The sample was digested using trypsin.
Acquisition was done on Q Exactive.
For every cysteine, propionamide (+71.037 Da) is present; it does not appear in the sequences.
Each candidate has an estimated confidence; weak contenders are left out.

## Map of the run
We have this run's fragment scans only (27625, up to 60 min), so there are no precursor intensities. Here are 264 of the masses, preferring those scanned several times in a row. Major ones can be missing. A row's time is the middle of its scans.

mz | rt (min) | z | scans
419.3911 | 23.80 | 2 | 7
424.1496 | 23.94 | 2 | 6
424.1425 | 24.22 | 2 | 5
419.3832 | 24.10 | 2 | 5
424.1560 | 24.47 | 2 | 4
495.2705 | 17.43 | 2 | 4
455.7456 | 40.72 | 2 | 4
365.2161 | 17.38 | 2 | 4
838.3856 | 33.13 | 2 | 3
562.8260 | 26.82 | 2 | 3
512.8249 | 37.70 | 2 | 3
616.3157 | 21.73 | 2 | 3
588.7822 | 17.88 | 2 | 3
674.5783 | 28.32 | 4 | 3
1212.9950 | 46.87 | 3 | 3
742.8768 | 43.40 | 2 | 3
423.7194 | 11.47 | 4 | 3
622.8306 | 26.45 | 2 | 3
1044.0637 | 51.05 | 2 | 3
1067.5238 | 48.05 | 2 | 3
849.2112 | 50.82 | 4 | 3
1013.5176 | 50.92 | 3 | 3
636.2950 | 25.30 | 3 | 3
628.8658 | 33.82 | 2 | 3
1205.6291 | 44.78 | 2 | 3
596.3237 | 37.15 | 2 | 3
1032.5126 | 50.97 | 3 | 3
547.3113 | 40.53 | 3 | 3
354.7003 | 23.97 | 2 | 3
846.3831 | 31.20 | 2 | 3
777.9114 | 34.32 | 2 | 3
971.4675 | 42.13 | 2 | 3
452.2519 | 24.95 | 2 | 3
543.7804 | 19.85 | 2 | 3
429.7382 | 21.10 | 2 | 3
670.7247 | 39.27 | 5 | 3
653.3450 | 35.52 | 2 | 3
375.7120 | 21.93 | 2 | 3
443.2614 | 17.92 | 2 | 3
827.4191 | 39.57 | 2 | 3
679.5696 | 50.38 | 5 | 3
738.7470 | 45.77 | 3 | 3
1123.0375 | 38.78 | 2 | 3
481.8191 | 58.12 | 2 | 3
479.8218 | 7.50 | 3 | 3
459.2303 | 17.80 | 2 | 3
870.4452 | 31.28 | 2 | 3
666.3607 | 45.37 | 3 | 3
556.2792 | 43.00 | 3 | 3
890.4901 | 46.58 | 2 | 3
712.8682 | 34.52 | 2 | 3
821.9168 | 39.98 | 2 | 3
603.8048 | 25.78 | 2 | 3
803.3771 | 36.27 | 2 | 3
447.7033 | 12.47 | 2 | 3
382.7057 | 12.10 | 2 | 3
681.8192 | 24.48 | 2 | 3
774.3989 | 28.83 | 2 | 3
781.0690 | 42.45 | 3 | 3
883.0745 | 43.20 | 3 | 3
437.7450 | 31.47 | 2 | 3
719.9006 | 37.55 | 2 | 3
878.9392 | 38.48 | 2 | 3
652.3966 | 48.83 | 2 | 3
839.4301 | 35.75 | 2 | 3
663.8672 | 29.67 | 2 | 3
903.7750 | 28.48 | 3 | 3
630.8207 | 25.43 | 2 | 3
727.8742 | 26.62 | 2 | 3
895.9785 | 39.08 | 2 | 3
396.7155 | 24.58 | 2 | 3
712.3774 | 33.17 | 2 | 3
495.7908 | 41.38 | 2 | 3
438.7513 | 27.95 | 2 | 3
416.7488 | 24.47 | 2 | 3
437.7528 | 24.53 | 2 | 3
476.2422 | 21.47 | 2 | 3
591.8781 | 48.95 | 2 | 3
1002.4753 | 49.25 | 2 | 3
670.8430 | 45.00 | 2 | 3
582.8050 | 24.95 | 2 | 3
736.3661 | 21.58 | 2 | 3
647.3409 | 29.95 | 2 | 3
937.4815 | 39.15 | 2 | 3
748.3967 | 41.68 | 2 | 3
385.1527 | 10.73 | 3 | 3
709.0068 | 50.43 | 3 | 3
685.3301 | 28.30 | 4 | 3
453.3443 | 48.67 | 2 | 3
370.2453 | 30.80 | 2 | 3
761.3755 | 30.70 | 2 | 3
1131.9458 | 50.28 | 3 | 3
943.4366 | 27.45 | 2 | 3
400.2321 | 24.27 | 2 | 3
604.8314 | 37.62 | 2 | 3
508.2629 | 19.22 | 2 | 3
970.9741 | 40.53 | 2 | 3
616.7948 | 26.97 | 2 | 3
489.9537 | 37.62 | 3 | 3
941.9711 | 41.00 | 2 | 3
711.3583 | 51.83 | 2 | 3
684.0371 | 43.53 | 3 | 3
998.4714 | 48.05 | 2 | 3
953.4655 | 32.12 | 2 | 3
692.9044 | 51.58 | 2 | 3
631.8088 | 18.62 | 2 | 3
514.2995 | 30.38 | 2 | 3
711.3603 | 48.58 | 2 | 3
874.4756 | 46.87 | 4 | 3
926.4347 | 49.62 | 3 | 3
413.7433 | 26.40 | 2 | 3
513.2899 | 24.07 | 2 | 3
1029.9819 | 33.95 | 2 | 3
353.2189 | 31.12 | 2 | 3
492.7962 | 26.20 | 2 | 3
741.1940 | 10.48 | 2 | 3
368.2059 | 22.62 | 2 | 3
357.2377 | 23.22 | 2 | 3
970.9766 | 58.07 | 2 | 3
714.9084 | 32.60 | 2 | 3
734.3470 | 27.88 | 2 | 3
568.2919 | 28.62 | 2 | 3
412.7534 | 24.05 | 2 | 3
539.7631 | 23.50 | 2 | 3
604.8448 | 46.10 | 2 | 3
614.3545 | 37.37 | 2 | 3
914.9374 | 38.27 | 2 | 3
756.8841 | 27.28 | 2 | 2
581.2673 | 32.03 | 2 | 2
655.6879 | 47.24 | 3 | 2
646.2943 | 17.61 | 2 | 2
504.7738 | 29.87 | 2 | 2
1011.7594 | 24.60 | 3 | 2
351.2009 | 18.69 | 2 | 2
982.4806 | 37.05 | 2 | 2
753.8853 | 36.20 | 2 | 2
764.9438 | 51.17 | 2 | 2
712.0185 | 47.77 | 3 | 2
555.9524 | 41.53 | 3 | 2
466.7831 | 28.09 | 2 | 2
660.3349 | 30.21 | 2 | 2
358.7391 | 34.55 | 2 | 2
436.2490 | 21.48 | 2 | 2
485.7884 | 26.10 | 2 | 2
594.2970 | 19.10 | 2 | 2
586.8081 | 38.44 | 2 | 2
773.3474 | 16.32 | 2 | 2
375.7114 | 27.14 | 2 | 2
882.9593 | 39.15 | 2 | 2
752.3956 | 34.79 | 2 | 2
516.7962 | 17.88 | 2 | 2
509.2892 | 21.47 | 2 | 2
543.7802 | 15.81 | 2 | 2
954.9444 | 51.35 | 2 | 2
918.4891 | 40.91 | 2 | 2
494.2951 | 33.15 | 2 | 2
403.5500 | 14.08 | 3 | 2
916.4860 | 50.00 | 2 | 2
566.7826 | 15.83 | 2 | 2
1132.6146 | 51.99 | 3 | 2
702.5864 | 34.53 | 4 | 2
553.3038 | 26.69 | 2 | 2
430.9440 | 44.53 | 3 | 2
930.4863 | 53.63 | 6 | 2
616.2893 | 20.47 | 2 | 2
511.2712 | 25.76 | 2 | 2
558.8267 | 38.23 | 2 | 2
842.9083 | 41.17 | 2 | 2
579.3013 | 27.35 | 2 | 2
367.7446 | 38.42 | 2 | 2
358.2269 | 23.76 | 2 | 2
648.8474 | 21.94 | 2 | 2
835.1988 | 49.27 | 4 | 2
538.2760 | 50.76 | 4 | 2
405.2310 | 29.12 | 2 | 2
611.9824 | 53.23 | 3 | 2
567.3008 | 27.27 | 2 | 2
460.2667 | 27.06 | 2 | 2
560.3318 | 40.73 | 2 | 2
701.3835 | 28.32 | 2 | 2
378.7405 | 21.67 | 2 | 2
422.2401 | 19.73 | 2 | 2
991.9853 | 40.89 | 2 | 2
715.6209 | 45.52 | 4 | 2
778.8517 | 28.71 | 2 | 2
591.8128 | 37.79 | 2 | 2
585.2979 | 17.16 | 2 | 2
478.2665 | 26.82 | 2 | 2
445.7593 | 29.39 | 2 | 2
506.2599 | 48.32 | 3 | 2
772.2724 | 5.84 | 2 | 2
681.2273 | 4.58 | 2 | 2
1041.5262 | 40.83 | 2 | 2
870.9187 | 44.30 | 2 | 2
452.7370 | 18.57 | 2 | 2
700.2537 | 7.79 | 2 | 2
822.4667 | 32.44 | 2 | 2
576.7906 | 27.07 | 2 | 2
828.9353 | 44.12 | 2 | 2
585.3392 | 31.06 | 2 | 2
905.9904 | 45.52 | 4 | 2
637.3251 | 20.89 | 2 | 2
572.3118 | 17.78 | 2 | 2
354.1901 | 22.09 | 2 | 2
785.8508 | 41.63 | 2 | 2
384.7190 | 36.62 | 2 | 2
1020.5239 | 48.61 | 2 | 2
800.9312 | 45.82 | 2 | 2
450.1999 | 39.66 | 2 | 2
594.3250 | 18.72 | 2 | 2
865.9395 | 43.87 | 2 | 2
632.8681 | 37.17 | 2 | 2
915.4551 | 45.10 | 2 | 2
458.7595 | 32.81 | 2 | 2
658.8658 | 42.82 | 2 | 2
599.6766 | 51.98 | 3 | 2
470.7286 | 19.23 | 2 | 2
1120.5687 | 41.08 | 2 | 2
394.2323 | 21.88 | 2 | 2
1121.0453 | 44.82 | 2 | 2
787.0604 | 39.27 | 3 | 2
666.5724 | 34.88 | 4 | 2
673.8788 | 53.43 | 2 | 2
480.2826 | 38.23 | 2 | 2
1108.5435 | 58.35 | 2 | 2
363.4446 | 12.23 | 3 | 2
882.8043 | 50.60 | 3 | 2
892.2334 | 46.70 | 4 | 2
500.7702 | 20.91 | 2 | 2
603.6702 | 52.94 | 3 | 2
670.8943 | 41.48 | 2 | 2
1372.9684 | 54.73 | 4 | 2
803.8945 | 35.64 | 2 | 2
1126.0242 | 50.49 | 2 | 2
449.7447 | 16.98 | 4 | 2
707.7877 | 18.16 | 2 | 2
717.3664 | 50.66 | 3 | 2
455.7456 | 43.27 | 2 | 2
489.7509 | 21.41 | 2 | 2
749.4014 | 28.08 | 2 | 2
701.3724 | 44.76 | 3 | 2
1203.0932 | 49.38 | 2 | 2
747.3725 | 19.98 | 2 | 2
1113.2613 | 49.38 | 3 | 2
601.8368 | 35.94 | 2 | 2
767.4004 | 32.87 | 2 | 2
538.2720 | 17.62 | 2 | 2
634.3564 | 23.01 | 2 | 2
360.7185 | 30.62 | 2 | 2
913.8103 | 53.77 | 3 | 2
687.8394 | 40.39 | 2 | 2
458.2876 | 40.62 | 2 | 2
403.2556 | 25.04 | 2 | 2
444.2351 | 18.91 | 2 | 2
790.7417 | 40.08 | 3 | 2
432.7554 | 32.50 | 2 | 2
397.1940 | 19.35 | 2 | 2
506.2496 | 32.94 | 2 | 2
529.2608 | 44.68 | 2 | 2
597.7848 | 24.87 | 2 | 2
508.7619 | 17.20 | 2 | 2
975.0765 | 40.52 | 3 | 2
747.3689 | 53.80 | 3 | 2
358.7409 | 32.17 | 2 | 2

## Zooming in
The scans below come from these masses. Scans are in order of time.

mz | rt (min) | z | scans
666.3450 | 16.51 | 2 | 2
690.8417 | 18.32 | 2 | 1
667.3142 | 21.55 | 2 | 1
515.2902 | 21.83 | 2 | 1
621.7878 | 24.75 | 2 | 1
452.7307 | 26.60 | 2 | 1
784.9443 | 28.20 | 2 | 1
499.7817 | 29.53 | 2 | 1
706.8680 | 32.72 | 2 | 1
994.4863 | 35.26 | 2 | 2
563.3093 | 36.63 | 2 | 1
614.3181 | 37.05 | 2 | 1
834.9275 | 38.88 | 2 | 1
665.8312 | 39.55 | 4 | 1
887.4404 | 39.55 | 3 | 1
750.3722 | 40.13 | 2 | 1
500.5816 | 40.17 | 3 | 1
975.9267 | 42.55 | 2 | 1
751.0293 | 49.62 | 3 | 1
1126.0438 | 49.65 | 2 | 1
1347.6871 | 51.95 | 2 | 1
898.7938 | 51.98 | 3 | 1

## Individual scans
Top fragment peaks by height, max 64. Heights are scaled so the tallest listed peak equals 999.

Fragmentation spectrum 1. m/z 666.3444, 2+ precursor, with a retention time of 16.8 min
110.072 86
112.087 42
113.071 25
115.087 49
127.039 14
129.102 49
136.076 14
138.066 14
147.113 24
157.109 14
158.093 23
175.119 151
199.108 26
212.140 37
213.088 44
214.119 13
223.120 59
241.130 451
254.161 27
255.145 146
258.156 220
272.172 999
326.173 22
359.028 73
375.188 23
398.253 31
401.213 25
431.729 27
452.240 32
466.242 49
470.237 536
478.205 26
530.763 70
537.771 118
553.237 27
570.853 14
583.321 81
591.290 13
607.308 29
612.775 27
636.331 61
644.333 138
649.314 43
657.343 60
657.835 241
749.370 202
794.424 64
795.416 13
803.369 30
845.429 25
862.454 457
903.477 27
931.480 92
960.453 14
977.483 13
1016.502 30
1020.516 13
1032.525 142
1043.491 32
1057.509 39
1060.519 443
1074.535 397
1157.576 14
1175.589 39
Fragment assignments: 110.072 imm(H), 112.087 imm(R-NH3), 157.109 y1-H2O, 158.093 y1-NH3, 175.119 y1, 213.088 int PD, 241.130 b2-NH3, 254.161 y2-H2O, 255.145 y2-NH3, 258.156 b2, 272.172 y2, 326.173 int PDL, 375.188 y6++, 401.213 y3, 431.729 y7++, 466.242 b8++, 470.237 b4, 478.205 int PNHE, 530.763 b9++, 537.771 y9++, 583.321 b5, 607.308 y10-NH3++, 657.343 precursor-H2O++, 657.835 precursor-NH3++, 749.370 y6, 794.424 b7, 845.429 y7-NH3, 862.454 y7, 903.477 a8, 931.480 b8, 960.453 y8-NH3, 977.483 y8, 1032.525 a9, 1043.491 b9-NH3, 1057.509 y9-NH3, 1060.519 b9, 1074.535 y9, 1157.576 b10
Possible peptides:
1. TRPDLPNHEPR [0.99]

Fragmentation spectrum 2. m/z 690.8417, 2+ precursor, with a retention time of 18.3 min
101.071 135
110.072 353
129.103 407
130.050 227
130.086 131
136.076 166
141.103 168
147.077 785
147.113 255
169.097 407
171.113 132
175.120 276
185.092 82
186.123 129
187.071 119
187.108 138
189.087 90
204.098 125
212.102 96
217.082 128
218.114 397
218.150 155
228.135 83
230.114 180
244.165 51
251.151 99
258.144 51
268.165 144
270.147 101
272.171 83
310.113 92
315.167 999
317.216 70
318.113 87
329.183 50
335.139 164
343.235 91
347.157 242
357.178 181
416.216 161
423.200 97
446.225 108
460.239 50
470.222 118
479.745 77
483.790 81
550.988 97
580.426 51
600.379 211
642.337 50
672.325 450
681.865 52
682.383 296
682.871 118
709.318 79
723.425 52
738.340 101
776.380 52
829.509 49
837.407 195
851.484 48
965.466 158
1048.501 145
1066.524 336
Fragment assignments: 101.071 imm(Q), 130.050 y1-NH3, 147.077 y1, 218.114 y2, 270.147 int TPA, 315.167 y3, 329.183 int VQT, 416.216 y4, 470.222 b4, 738.340 b7, 837.407 b8, 965.466 b9, 1048.501 b10-H2O, 1066.524 b10
Possible peptides:
1. KPEDGPNVQTPAQ [0.99]

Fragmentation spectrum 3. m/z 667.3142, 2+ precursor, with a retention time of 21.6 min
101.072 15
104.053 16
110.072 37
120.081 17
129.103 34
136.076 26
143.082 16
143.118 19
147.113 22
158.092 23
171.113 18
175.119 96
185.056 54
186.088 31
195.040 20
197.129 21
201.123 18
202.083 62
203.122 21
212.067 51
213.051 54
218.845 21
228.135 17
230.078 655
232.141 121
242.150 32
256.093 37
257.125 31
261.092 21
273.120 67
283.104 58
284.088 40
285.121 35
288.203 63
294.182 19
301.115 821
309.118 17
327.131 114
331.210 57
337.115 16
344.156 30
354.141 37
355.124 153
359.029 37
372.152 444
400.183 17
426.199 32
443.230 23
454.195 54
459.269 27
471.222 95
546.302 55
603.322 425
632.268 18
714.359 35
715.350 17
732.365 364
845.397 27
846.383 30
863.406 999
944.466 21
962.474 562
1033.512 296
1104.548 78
Fragment assignments: 101.072 imm(Q), 104.053 imm(M), 143.082 int AA, 143.118 int AV-CO, 158.092 y1-NH3, 171.113 int AV, 175.119 y1, 186.088 int NA, 202.083 a2, 212.067 b2-H2O, 213.051 b2-NH3, 228.135 int QV, 230.078 b2, 232.141 y2, 242.150 int AAV, 257.125 int NAA, 261.092 int ME, 273.120 a3, 283.104 b3-H2O, 284.088 b3-NH3, 301.115 b3, 331.210 y3, 344.156 a4, 354.141 b4-H2O, 355.124 b4-NH3, 372.152 b4, 454.195 b5-NH3, 459.269 y4, 471.222 b5, 546.302 y5, 603.322 y6, 714.359 y7-H2O, 732.365 y7, 845.397 y8-H2O, 846.383 y8-NH3, 863.406 y8, 944.466 y9-H2O, 962.474 y9, 1033.512 y10, 1104.548 y11
Possible peptides:
1. DNAAVMEGSQVGR [0.99]

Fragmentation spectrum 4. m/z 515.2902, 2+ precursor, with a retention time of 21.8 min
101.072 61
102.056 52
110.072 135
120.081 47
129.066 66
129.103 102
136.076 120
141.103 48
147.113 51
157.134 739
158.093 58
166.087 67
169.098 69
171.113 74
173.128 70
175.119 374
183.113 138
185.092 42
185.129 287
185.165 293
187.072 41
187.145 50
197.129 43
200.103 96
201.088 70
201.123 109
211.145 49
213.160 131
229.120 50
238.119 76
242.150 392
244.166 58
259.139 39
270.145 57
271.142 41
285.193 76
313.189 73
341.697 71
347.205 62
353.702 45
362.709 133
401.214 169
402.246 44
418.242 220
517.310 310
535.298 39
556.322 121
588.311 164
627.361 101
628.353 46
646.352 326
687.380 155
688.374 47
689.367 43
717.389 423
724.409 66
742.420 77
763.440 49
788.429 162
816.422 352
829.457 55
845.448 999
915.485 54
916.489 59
Fragment assignments: 101.072 int GA-CO, 102.056 imm(E), 129.066 int GA, 157.134 a2, 158.093 y1-NH3, 171.113 int LG, 175.119 y1, 185.129 b2, 200.103 int GAA, 201.088 int AE, 201.123 int EV-CO, 229.120 int EV, 242.150 b3, 259.139 y2-NH3, 285.193 a4, 313.189 b4, 347.205 y3, 401.214 y4-NH3, 418.242 y4, 517.310 y5, 646.352 y6, 717.389 y7, 788.429 y8, 845.448 y9
Possible peptides:
1. ALGAAEVAATR [0.99]

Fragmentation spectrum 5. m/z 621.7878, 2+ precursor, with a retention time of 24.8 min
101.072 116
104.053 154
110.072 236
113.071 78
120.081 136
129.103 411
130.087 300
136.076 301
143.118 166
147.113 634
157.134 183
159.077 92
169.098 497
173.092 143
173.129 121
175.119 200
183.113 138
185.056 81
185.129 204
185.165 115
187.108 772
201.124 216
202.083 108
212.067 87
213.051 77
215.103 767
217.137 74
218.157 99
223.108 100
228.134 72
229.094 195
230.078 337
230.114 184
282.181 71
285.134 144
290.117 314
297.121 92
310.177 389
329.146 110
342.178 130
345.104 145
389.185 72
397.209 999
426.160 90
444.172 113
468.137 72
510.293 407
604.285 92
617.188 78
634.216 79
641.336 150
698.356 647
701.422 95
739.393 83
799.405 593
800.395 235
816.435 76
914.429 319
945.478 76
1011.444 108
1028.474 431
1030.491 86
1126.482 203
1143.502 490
Fragment assignments: 104.053 imm(M), 129.103 y1-H2O, 130.087 y1-NH3, 136.076 imm(Y), 147.113 y1, 159.077 int TG, 173.129 int IS-CO, 183.113 int IS-H2O, 187.108 a2, 201.124 int IS, 202.083 int DN-CO, 215.103 b2, 230.078 int DN, 290.117 int TGM, 310.177 y2, 329.146 b3, 345.104 int DND, 389.185 int GMIS, 397.209 y3, 426.160 b4-H2O, 444.172 b4, 510.293 y4, 641.336 y5, 698.356 y6, 799.405 y7, 914.429 y8, 1011.444 y9-NH3, 1028.474 y9, 1126.482 y10-NH3, 1143.502 y10
Possible peptides:
1. VDNDTGMISYK [0.99]

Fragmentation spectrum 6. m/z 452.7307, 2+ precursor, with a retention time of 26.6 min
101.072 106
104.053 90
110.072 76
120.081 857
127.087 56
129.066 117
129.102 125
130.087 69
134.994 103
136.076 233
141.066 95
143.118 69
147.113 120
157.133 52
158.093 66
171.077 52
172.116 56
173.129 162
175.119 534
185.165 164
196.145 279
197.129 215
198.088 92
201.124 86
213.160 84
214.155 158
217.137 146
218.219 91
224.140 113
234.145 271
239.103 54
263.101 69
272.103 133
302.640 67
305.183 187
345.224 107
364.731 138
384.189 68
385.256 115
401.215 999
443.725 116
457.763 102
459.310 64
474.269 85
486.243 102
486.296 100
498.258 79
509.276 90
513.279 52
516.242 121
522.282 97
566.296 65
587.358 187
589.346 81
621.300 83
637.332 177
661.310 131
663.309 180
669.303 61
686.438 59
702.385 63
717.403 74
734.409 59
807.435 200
Fragment assignments: 101.072 a1, 120.081 imm(F), 158.093 y1-NH3, 175.119 y1, 214.155 a2, 224.140 b2-H2O, 384.189 y3-NH3, 401.215 y3, 443.725 precursor-H2O++, 486.243 b4-H2O, 516.242 y4, 663.309 y5
Possible peptides:
1. QLFDPER [0.95]

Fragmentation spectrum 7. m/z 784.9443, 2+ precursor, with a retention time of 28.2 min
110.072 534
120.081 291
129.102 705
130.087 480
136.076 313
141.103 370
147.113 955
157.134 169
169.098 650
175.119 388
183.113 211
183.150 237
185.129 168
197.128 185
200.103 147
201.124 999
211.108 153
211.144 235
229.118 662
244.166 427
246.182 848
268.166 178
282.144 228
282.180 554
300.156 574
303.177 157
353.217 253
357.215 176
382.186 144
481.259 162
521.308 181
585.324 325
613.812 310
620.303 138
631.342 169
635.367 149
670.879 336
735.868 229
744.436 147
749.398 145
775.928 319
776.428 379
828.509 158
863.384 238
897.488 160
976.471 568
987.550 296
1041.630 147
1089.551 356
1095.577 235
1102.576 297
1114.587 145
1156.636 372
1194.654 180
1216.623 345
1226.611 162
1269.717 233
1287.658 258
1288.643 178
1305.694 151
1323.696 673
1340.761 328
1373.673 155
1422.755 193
Fragment assignments: 129.102 y1-H2O, 130.087 y1-NH3, 147.113 y1, 157.134 int AL-CO, 185.129 int AL, 201.124 a2, 211.108 b2-H2O, 229.118 b2, 246.182 y2, 282.144 b3-H2O, 300.156 b3, 357.215 y3-H2O, 521.308 y9++, 635.367 y11++, 670.879 y12++, 775.928 precursor-H2O++, 776.428 precursor-NH3++, 828.509 y7, 897.488 b8, 1095.577 b10, 1156.636 y10, 1194.654 b11, 1269.717 y11, 1305.694 b12-H2O, 1323.696 b12, 1340.761 y12, 1422.755 b13
Possible peptides:
1. EVALDNVRPTVEVK [0.90]

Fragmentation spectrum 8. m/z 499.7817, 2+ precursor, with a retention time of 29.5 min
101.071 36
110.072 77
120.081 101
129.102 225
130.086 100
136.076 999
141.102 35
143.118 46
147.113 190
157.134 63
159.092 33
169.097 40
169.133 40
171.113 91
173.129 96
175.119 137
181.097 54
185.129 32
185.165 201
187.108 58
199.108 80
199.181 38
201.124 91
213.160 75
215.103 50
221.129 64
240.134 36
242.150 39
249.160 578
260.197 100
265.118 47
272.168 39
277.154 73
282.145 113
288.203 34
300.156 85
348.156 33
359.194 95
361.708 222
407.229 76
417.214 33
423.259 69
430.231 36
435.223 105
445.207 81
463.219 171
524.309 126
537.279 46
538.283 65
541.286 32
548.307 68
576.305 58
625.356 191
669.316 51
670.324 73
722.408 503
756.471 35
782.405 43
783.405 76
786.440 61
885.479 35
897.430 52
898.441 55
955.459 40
Fragment assignments: 129.102 y1-H2O, 130.086 y1-NH3, 136.076 imm(Y), 147.113 y1, 171.113 int PT-CO, 181.097 int PT-H2O, 199.108 int PT, 249.160 a2, 260.197 y2, 265.118 int TY, 277.154 b2, 282.145 int PTT-H2O, 300.156 int PTT, 361.708 y6++, 423.259 y3, 463.219 int YPTT, 524.309 y4, 548.307 a5, 576.305 b5, 625.356 y5, 722.408 y6, 885.479 y7
Possible peptides:
1. LYPTTYLK [0.99]

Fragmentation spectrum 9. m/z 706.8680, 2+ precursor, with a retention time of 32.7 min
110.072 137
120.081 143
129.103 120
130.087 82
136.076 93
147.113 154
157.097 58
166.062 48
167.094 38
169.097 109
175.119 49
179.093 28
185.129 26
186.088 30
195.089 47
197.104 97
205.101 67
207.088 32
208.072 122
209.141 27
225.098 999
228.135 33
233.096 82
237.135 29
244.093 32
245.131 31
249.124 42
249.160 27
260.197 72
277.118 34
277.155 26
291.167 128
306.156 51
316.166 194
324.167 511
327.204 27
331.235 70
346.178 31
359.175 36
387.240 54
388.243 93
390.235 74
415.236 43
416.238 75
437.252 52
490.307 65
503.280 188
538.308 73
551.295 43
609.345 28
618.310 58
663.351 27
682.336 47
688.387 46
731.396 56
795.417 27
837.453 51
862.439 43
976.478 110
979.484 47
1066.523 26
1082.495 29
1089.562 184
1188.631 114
Fragment assignments: 110.072 imm(H), 129.103 y1-H2O, 130.087 y1-NH3, 147.113 y1, 185.129 int AL, 197.104 a2, 207.088 b2-H2O, 209.141 int HV-CO, 225.098 b2, 228.135 int IN, 237.135 int HV, 244.093 int GDA, 245.131 int ML, 260.197 y2, 306.156 b3-H2O, 324.167 b3, 327.204 int VIN, 331.235 y3, 359.175 int INM, 437.252 b4, 503.280 y5, 551.295 b5, 618.310 y6, 663.351 y12++, 682.336 b6, 731.396 y7, 795.417 b7, 862.439 y8, 976.478 y9, 1082.495 b10, 1089.562 y10, 1188.631 y11
Possible peptides:
1. SHVINMLDGDALK [0.99]

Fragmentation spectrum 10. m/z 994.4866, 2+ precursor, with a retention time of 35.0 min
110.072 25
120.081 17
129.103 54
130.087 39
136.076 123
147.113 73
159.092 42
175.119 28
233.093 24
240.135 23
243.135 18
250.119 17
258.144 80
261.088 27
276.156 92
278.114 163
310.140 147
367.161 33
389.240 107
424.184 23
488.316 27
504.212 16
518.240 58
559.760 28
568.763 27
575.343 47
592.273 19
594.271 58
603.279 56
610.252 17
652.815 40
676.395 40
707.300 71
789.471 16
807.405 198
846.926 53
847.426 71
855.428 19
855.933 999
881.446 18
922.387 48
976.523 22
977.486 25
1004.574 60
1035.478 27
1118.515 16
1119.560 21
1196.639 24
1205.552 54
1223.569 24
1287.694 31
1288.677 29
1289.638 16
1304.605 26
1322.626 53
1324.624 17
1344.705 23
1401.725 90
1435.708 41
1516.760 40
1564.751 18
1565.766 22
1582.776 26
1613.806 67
Fragment assignments: no ion series assigned
Possible peptides: no reliable match

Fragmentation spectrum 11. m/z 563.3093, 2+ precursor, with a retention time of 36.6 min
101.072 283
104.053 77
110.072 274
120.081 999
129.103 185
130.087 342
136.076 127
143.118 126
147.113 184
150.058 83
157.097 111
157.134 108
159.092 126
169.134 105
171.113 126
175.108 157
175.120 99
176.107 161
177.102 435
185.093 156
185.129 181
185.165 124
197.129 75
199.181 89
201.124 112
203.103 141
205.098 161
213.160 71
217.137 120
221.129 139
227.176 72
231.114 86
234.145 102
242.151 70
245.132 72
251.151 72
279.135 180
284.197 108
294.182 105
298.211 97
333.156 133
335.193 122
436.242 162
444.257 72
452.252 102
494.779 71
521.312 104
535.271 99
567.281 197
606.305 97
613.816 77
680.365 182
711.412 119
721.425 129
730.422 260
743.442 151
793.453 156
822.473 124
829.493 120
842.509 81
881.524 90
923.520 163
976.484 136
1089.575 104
Fragment assignments: 120.081 imm(F), 129.103 y1-H2O, 130.087 y1-NH3, 147.113 y1, 175.108 a2, 185.093 b2-H2O, 203.103 b2, 294.182 y2, 521.312 y5, 721.425 y7, 822.473 y8, 923.520 y9
Possible peptides:
1. TTTTSLGGLFK [0.99]

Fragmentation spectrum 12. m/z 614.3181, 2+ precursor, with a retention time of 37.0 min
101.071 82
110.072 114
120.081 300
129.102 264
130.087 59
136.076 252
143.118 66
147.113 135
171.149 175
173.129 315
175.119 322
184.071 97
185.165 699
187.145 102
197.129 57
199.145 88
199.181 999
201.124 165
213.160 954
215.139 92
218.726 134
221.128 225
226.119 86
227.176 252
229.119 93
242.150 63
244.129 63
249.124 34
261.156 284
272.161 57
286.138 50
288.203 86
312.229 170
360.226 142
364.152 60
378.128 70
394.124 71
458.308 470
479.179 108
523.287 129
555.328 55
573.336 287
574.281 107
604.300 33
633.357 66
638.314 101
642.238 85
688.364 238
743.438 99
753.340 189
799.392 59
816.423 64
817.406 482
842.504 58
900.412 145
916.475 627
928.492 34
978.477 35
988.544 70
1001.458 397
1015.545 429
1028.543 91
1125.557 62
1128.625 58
Fragment assignments: 120.081 imm(F), 129.102 y1-H2O, 130.087 y1-NH3, 136.076 imm(Y), 147.113 y1, 199.181 a2, 227.176 b2, 244.129 y2-NH3, 261.156 y2, 360.226 y3, 364.152 int TFD, 378.128 int FDD, 394.124 int DDY, 479.179 int TFDD, 523.287 y4, 638.314 y5, 753.340 y6, 900.412 y7, 1001.458 y8
Possible peptides:
1. LITFDDYVNK [0.99]

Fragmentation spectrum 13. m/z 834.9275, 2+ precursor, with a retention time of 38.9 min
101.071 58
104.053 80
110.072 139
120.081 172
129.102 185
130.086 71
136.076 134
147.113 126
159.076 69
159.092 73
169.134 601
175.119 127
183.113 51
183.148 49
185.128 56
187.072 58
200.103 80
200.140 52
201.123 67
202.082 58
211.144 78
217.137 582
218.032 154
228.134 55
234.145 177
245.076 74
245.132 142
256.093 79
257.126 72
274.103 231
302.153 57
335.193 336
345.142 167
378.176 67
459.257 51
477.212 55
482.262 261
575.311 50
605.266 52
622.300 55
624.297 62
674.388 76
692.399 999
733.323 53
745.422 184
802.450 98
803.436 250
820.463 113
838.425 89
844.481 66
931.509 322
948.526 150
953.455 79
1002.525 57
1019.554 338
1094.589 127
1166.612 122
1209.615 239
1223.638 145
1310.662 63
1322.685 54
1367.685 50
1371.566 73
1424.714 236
Fragment assignments: 101.071 imm(Q), 104.053 imm(M), 120.081 imm(F), 129.102 y1-H2O, 130.086 y1-NH3, 147.113 y1, 183.148 int PL-CO, 200.103 int AQ, 202.082 int GGS, 211.144 int PL, 217.137 a2, 234.145 y2, 245.132 b2, 257.126 int QQ, 302.153 b3, 335.193 y3, 459.257 int PLFT, 482.262 y4, 575.311 y10-NH3++, 674.388 y6-H2O, 692.399 y6, 802.450 y7-H2O, 803.436 y7-NH3, 820.463 y7, 948.526 y8, 1002.525 y9-NH3, 1019.554 y9, 1166.612 y10, 1223.638 y11, 1310.662 y12, 1367.685 y13, 1424.714 y14
Possible peptides:
1. LMGGSGFAQQPLFTSK [0.99]

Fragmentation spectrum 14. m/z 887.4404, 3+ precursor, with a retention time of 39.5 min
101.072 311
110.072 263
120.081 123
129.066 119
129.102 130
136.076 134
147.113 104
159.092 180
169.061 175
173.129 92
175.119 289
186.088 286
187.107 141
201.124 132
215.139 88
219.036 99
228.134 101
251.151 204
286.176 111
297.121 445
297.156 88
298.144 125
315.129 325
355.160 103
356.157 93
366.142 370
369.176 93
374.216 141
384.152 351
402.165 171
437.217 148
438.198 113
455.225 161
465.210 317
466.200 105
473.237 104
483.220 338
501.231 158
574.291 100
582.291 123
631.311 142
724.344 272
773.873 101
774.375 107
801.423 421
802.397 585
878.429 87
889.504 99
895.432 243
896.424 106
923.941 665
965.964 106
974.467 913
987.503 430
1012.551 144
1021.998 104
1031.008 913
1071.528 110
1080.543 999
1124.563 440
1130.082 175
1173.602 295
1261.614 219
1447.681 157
Fragment assignments: 101.072 imm(Q), 110.072 imm(H), 159.092 imm(W), 169.061 b2-H2O, 175.119 y1, 186.088 int GQ, 187.107 int SV, 215.139 int LT, 228.134 int GGL, 286.176 int SVV, 297.121 b3-H2O, 315.129 b3, 374.216 y3, 384.152 b4-H2O, 402.165 b4, 473.237 a5, 483.220 b5-H2O, 501.231 b5, 574.291 y5, 582.291 b6-H2O, 631.311 y11++, 724.344 y13++, 773.873 y14++, 774.375 y14++ M+1, 801.423 y8, 802.397 y15++, 895.432 y16++, 923.941 y17++, 965.964 y18-NH3++, 974.467 y18++, 987.503 y9, 1021.998 y19-H2O++, 1031.008 y19++, 1071.528 y20-H2O++, 1080.543 y20++, 1124.563 y10, 1130.082 y21++, 1173.602 y22++, 1261.614 y11, 1447.681 y13
Possible peptides:
1. EGQSVVLTGWGVGEHHWGGLAEQAR [0.99]

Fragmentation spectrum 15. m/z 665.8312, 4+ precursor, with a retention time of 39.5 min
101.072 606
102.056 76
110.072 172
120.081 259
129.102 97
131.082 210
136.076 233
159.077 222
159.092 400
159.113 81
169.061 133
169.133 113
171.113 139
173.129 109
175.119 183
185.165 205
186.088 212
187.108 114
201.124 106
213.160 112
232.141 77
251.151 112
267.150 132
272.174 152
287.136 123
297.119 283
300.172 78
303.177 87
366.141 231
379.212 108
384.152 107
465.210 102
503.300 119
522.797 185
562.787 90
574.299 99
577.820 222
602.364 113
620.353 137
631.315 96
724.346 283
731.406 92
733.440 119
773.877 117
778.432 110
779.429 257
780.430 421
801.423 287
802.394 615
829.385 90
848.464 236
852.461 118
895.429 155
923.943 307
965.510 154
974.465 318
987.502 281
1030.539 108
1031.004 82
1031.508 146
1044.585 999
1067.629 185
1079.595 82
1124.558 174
Same neutral mass as scan 14, at another charge and at about the same time. The peaks in common include that scan's y11++, y13++, y14++, y15++, y16++, y17++, y18++ and y19++.
Fragment assignments: 101.072 imm(Q), 102.056 a1, 110.072 imm(H), 159.077 a2, 159.092 imm(W), 169.061 b2-H2O, 175.119 y1, 287.136 a3, 297.119 b3-H2O, 384.152 b4-H2O, 562.787 y10++, 574.299 y5, 631.315 y11++, 724.346 y13++, 773.877 y14++, 801.423 y8, 802.394 y15++, 895.429 y16++, 923.943 y17++, 974.465 y18++, 987.502 y9, 1031.004 y19++, 1031.508 y19++ M+1, 1124.558 y10
Possible peptides:
1. EGQSVVLTGWGVGEHHWGGLAEQAR [0.99]

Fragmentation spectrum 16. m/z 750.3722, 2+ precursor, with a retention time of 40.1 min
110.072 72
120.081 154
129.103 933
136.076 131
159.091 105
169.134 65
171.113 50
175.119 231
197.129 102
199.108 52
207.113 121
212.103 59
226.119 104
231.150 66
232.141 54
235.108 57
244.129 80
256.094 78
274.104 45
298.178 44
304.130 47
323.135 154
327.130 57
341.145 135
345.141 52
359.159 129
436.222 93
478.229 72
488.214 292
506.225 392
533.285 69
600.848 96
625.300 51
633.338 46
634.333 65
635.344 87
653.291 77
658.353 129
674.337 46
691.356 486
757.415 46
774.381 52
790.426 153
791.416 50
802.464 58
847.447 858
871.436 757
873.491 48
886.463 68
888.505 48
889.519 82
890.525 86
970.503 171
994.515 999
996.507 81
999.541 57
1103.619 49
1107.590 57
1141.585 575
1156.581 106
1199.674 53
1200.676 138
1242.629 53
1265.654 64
Fragment assignments: 120.081 imm(F), 171.113 int GL, 175.119 y1, 244.129 int DK, 341.145 b3-H2O, 359.159 b3, 478.229 a4, 488.214 b4-H2O, 506.225 b4, 533.285 y5, 625.300 a5, 634.333 y6, 635.344 y12++, 653.291 b5, 674.337 y7-NH3, 691.356 y7, 790.426 y8, 847.447 y9, 994.515 y10, 1141.585 y11
Possible peptides:
1. DDKFFGVGTGMGLR [0.99]
Likely interfering peptide: GDTAWVPPEMIER (2+, m/z 750.86): 274.104 b3, 345.141 b4, 774.381 y6, 871.436 y7, 970.503 y8, 1156.581 y9

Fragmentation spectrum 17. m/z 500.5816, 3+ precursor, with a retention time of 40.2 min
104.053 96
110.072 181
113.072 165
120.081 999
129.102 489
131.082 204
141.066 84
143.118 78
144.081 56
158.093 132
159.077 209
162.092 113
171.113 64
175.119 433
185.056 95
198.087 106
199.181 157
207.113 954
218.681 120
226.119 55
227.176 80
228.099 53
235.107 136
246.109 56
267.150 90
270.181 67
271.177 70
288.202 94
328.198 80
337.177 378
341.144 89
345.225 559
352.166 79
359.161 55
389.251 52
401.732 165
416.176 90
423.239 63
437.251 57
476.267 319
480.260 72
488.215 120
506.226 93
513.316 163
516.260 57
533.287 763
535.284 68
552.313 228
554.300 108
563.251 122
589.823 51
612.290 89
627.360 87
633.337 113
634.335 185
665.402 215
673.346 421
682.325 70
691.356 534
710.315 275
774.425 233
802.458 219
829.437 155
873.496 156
The same neutral mass as scan 16, at another charge and at about the same time. The peaks in common include scan 16's b3, b4, y1, y5, y6 and y7.
Fragment assignments: 104.053 imm(M), 120.081 imm(F), 131.082 int GT-CO, 141.066 int GT-H2O, 143.118 int GL-CO, 158.093 y1-NH3, 159.077 int GT, 171.113 int GL, 175.119 y1, 267.150 y5++, 271.177 y2-NH3, 288.202 y2, 328.198 y3-NH3, 337.177 y7-H2O++, 341.144 b3-H2O, 345.225 y3, 352.166 int FFG, 359.161 b3, 423.239 int KFF, 476.267 y4, 480.260 int KFFG, 488.215 b4-H2O, 506.226 b4, 516.260 y5-NH3, 533.287 y5, 634.335 y6, 673.346 y7-H2O, 682.325 a6, 691.356 y7, 710.315 b6, 829.437 y9-H2O
Possible peptides:
1. DDKFFGVGTGMGLR [0.99]

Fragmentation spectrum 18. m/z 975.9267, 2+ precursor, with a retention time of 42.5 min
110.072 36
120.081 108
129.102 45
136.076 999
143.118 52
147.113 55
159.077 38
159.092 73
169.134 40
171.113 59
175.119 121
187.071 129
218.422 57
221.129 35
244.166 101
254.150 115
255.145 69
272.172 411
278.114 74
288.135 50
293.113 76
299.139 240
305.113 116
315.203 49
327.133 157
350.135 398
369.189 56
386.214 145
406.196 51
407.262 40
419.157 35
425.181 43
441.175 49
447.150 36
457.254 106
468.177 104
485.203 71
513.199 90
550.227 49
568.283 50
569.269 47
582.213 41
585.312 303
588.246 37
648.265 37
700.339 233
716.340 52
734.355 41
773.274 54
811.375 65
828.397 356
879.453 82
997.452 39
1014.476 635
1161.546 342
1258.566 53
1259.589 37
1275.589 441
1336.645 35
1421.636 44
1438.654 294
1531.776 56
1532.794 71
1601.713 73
Fragment assignments: 120.081 imm(F), 136.076 imm(Y), 159.077 a2, 159.092 imm(W), 175.119 y1, 187.071 b2, 255.145 y2-NH3, 272.172 y2, 278.114 int YN, 293.113 int EY, 299.139 int YY-CO, 327.133 int YY, 350.135 b3, 369.189 y3-NH3, 386.214 y3, 425.181 int YNF, 441.175 int YYN, 457.254 y4, 485.203 a4, 513.199 b4, 568.283 y5-NH3, 585.312 y5, 588.246 int YYNF, 700.339 y6, 773.274 b6-NH3, 811.375 y7-NH3, 828.397 y7, 997.452 y8-NH3, 1014.476 y8, 1161.546 y9, 1258.566 y10-NH3, 1275.589 y10, 1421.636 y11-NH3, 1438.654 y11, 1601.713 y12
Possible peptides:
1. GEYYYNFWQDQANPR [0.99]

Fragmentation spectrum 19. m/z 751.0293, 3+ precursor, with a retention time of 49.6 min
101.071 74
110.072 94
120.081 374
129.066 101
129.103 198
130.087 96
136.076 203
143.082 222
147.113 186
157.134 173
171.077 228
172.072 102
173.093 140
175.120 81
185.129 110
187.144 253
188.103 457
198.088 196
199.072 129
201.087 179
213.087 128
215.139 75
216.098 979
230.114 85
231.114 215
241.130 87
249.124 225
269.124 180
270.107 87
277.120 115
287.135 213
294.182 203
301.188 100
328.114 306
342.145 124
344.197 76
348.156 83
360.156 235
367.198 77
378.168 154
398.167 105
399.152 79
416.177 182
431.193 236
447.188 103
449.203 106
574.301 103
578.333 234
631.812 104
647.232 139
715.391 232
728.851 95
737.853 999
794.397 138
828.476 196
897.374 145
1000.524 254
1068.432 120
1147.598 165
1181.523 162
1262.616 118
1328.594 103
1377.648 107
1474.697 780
Fragment assignments: 110.072 imm(H), 120.081 imm(F), 129.103 y1-H2O, 130.087 y1-NH3, 147.113 y1, 172.072 int GN, 173.093 int TA, 187.144 int TI-CO, 188.103 a2, 198.088 b2-H2O, 199.072 b2-NH3, 201.087 int AE, 213.087 int PD, 215.139 int TI, 216.098 b2, 231.114 int FT-H2O, 249.124 int FT, 269.124 b3-H2O, 270.107 b3-NH3, 277.120 int EF, 287.135 b3, 294.182 y2, 328.114 int PDD, 348.156 int AEF, 360.156 int EFT-H2O, 378.168 int EFT, 398.167 b4-H2O, 399.152 b4-NH3, 416.177 b4, 449.203 int TAEF, 574.301 y10++, 578.333 y5, 631.812 y11++, 647.232 int PDDFGD, 715.391 y6, 728.851 y13-H2O++, 737.853 y13++, 794.397 y14++, 828.476 y7, 1000.524 y9, 1147.598 y10, 1262.616 y11, 1377.648 y12, 1474.697 y13
Possible peptides:
1. NTAEFTIPDDFGDLHGNIFK [0.99]

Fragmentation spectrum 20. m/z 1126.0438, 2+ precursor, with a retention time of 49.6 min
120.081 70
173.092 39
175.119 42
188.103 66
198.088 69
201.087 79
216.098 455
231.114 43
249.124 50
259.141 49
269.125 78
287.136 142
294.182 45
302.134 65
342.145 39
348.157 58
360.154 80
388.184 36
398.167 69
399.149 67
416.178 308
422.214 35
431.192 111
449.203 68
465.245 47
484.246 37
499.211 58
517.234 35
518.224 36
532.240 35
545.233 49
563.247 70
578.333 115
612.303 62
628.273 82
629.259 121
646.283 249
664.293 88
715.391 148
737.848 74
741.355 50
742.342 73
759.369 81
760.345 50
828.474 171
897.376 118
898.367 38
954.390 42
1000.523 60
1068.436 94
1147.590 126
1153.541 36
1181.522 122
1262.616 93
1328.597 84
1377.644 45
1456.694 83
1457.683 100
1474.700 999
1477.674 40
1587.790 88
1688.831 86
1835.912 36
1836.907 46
Same neutral mass as scan 19, at another charge and at about the same time. Recurring here: scan 19's y6, y7, y9, y10, y11, y12, y13 and y13++.
Fragment assignments: 120.081 imm(F), 173.092 int TA, 188.103 a2, 198.088 b2-H2O, 201.087 int AE, 216.098 b2, 231.114 int FT-H2O, 249.124 int FT, 259.141 a3, 269.125 b3-H2O, 287.136 b3, 294.182 y2, 302.134 int TAE, 348.157 int AEF, 388.184 a4, 398.167 b4-H2O, 399.149 b4-NH3, 416.178 b4, 422.214 int LHGN, 449.203 int TAEF, 545.233 b5-H2O, 563.247 b5, 578.333 y5, 646.283 b6-H2O, 664.293 b6, 715.391 y6, 737.848 y13++, 759.369 b7-H2O, 760.345 b7-NH3, 828.474 y7, 1000.523 y9, 1147.590 y10, 1262.616 y11, 1377.644 y12, 1456.694 y13-H2O, 1457.683 y13-NH3, 1474.700 y13, 1587.790 y14, 1688.831 y15, 1835.912 y16, 1836.907 y16 M+1
Possible peptides:
1. NTAEFTIPDDFGDLHGNIFK [0.99]

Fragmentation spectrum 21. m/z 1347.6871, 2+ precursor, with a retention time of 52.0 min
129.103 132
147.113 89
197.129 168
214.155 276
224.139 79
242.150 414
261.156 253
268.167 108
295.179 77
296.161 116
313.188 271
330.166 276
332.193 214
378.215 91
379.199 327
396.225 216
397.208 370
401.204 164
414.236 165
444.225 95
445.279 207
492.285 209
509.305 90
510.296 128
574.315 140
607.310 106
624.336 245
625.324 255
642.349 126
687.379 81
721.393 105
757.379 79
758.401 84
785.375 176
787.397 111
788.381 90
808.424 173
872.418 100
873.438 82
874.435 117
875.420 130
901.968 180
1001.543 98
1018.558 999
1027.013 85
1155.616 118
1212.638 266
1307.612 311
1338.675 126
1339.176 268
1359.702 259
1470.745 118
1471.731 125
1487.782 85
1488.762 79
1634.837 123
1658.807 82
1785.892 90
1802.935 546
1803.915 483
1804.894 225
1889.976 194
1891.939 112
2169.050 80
Fragment assignments: 129.103 y1-H2O, 147.113 y1, 214.155 a2, 224.139 b2-H2O, 242.150 b2, 261.156 y2, 295.179 b3-H2O, 296.161 b3-NH3, 313.188 b3, 330.166 int TLD, 332.193 y3, 396.225 b4-H2O, 397.208 b4-NH3, 401.204 int ATLD, 414.236 b4, 444.225 int PAFQ, 445.279 y4, 509.305 b5-H2O, 510.296 b5-NH3, 574.315 y5, 624.336 b6-H2O, 625.324 b6-NH3, 642.349 b6, 721.393 y6, 787.397 b7-H2O, 788.381 b7-NH3, 808.424 y7, 874.435 b8-H2O, 875.420 b8-NH3, 901.968 y16++, 1001.543 y9-NH3, 1018.558 y9, 1027.013 y18++, 1155.616 y10, 1212.638 y11, 1338.675 precursor-H2O++, 1339.176 precursor-NH3++, 1359.702 y12, 1470.745 y13-NH3, 1487.782 y13, 1634.837 y14, 1658.807 b15-H2O, 1785.892 y16-NH3, 1802.935 y16, 1889.976 y17
Possible peptides:
1. QLATLDYSPAFQFGHPLSFELANK [0.99]

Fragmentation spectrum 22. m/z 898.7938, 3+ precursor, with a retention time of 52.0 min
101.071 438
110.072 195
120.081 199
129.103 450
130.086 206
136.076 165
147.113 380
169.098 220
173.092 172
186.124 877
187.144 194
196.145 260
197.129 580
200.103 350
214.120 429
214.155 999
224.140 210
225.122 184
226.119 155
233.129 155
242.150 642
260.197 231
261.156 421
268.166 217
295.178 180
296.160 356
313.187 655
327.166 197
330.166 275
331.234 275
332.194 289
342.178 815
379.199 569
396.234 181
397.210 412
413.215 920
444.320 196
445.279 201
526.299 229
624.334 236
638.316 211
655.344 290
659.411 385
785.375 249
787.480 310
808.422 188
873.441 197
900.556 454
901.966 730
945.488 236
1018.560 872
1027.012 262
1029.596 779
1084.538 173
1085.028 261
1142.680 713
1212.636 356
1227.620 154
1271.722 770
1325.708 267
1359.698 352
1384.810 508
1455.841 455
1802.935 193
The same neutral mass as scan 21, in a different charge state and at about the same time. Recurring here: scan 21's y4, y7, y9, y11, y12, y16, y16++ and y18++.
Fragment assignments: 101.071 a1, 110.072 imm(H), 120.081 imm(F), 129.103 y1-H2O, 130.086 y1-NH3, 136.076 imm(Y), 147.113 y1, 169.098 int PA, 173.092 int AT, 214.155 a2, 224.140 b2-H2O, 225.122 b2-NH3, 242.150 b2, 261.156 y2, 295.178 b3-H2O, 296.160 b3-NH3, 313.187 b3, 330.166 int TLD, 332.194 y3, 397.210 b4-NH3, 445.279 y4, 624.334 b6-H2O, 808.422 y7, 901.966 y16++, 945.488 y17++, 1018.560 y9, 1027.012 y18++, 1084.538 y19++, 1212.636 y11, 1359.698 y12, 1802.935 y16
Possible peptides:
1. QLATLDYSPAFQFGHPLSFELANK [0.99]
Likely interfering peptide: NVQALEIELQSQLALK (2+, m/z 899.01): 214.120 b2, 260.197 y2, 331.234 y3, 342.178 b3, 413.215 b4, 444.320 y4, 526.299 b5, 655.344 b6, 659.411 y6, 900.556 y8, 1029.596 y9, 1142.680 y10, 1271.722 y11, 1384.810 y12, 1455.841 y13

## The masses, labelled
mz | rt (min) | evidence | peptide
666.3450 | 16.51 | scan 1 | TRPDLPNHEPR
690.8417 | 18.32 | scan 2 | KPEDGPNVQTPAQ
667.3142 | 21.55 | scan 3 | DNAAVMEGSQVGR
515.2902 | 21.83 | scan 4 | ALGAAEVAATR
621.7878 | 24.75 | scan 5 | VDNDTGMISYK
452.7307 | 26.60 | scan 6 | QLFDPER
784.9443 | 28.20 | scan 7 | EVALDNVRPTVEVK
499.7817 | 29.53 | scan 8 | LYPTTYLK
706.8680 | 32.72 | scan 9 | SHVINMLDGDALK
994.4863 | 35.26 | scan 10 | unknown
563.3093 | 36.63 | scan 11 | TTTTSLGGLFK
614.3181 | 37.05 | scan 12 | LITFDDYVNK
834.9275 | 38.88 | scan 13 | LMGGSGFAQQPLFTSK
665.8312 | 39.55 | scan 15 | EGQSVVLTGWGVGEHHWGGLAEQAR
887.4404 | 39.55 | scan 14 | EGQSVVLTGWGVGEHHWGGLAEQAR
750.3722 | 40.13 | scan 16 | DDKFFGVGTGMGLR
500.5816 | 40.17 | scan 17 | DDKFFGVGTGMGLR
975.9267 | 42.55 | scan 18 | GEYYYNFWQDQANPR
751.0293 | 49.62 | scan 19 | NTAEFTIPDDFGDLHGNIFK
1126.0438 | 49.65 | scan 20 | NTAEFTIPDDFGDLHGNIFK
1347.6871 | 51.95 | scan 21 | QLATLDYSPAFQFGHPLSFELANK
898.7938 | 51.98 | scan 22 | QLATLDYSPAFQFGHPLSFELANK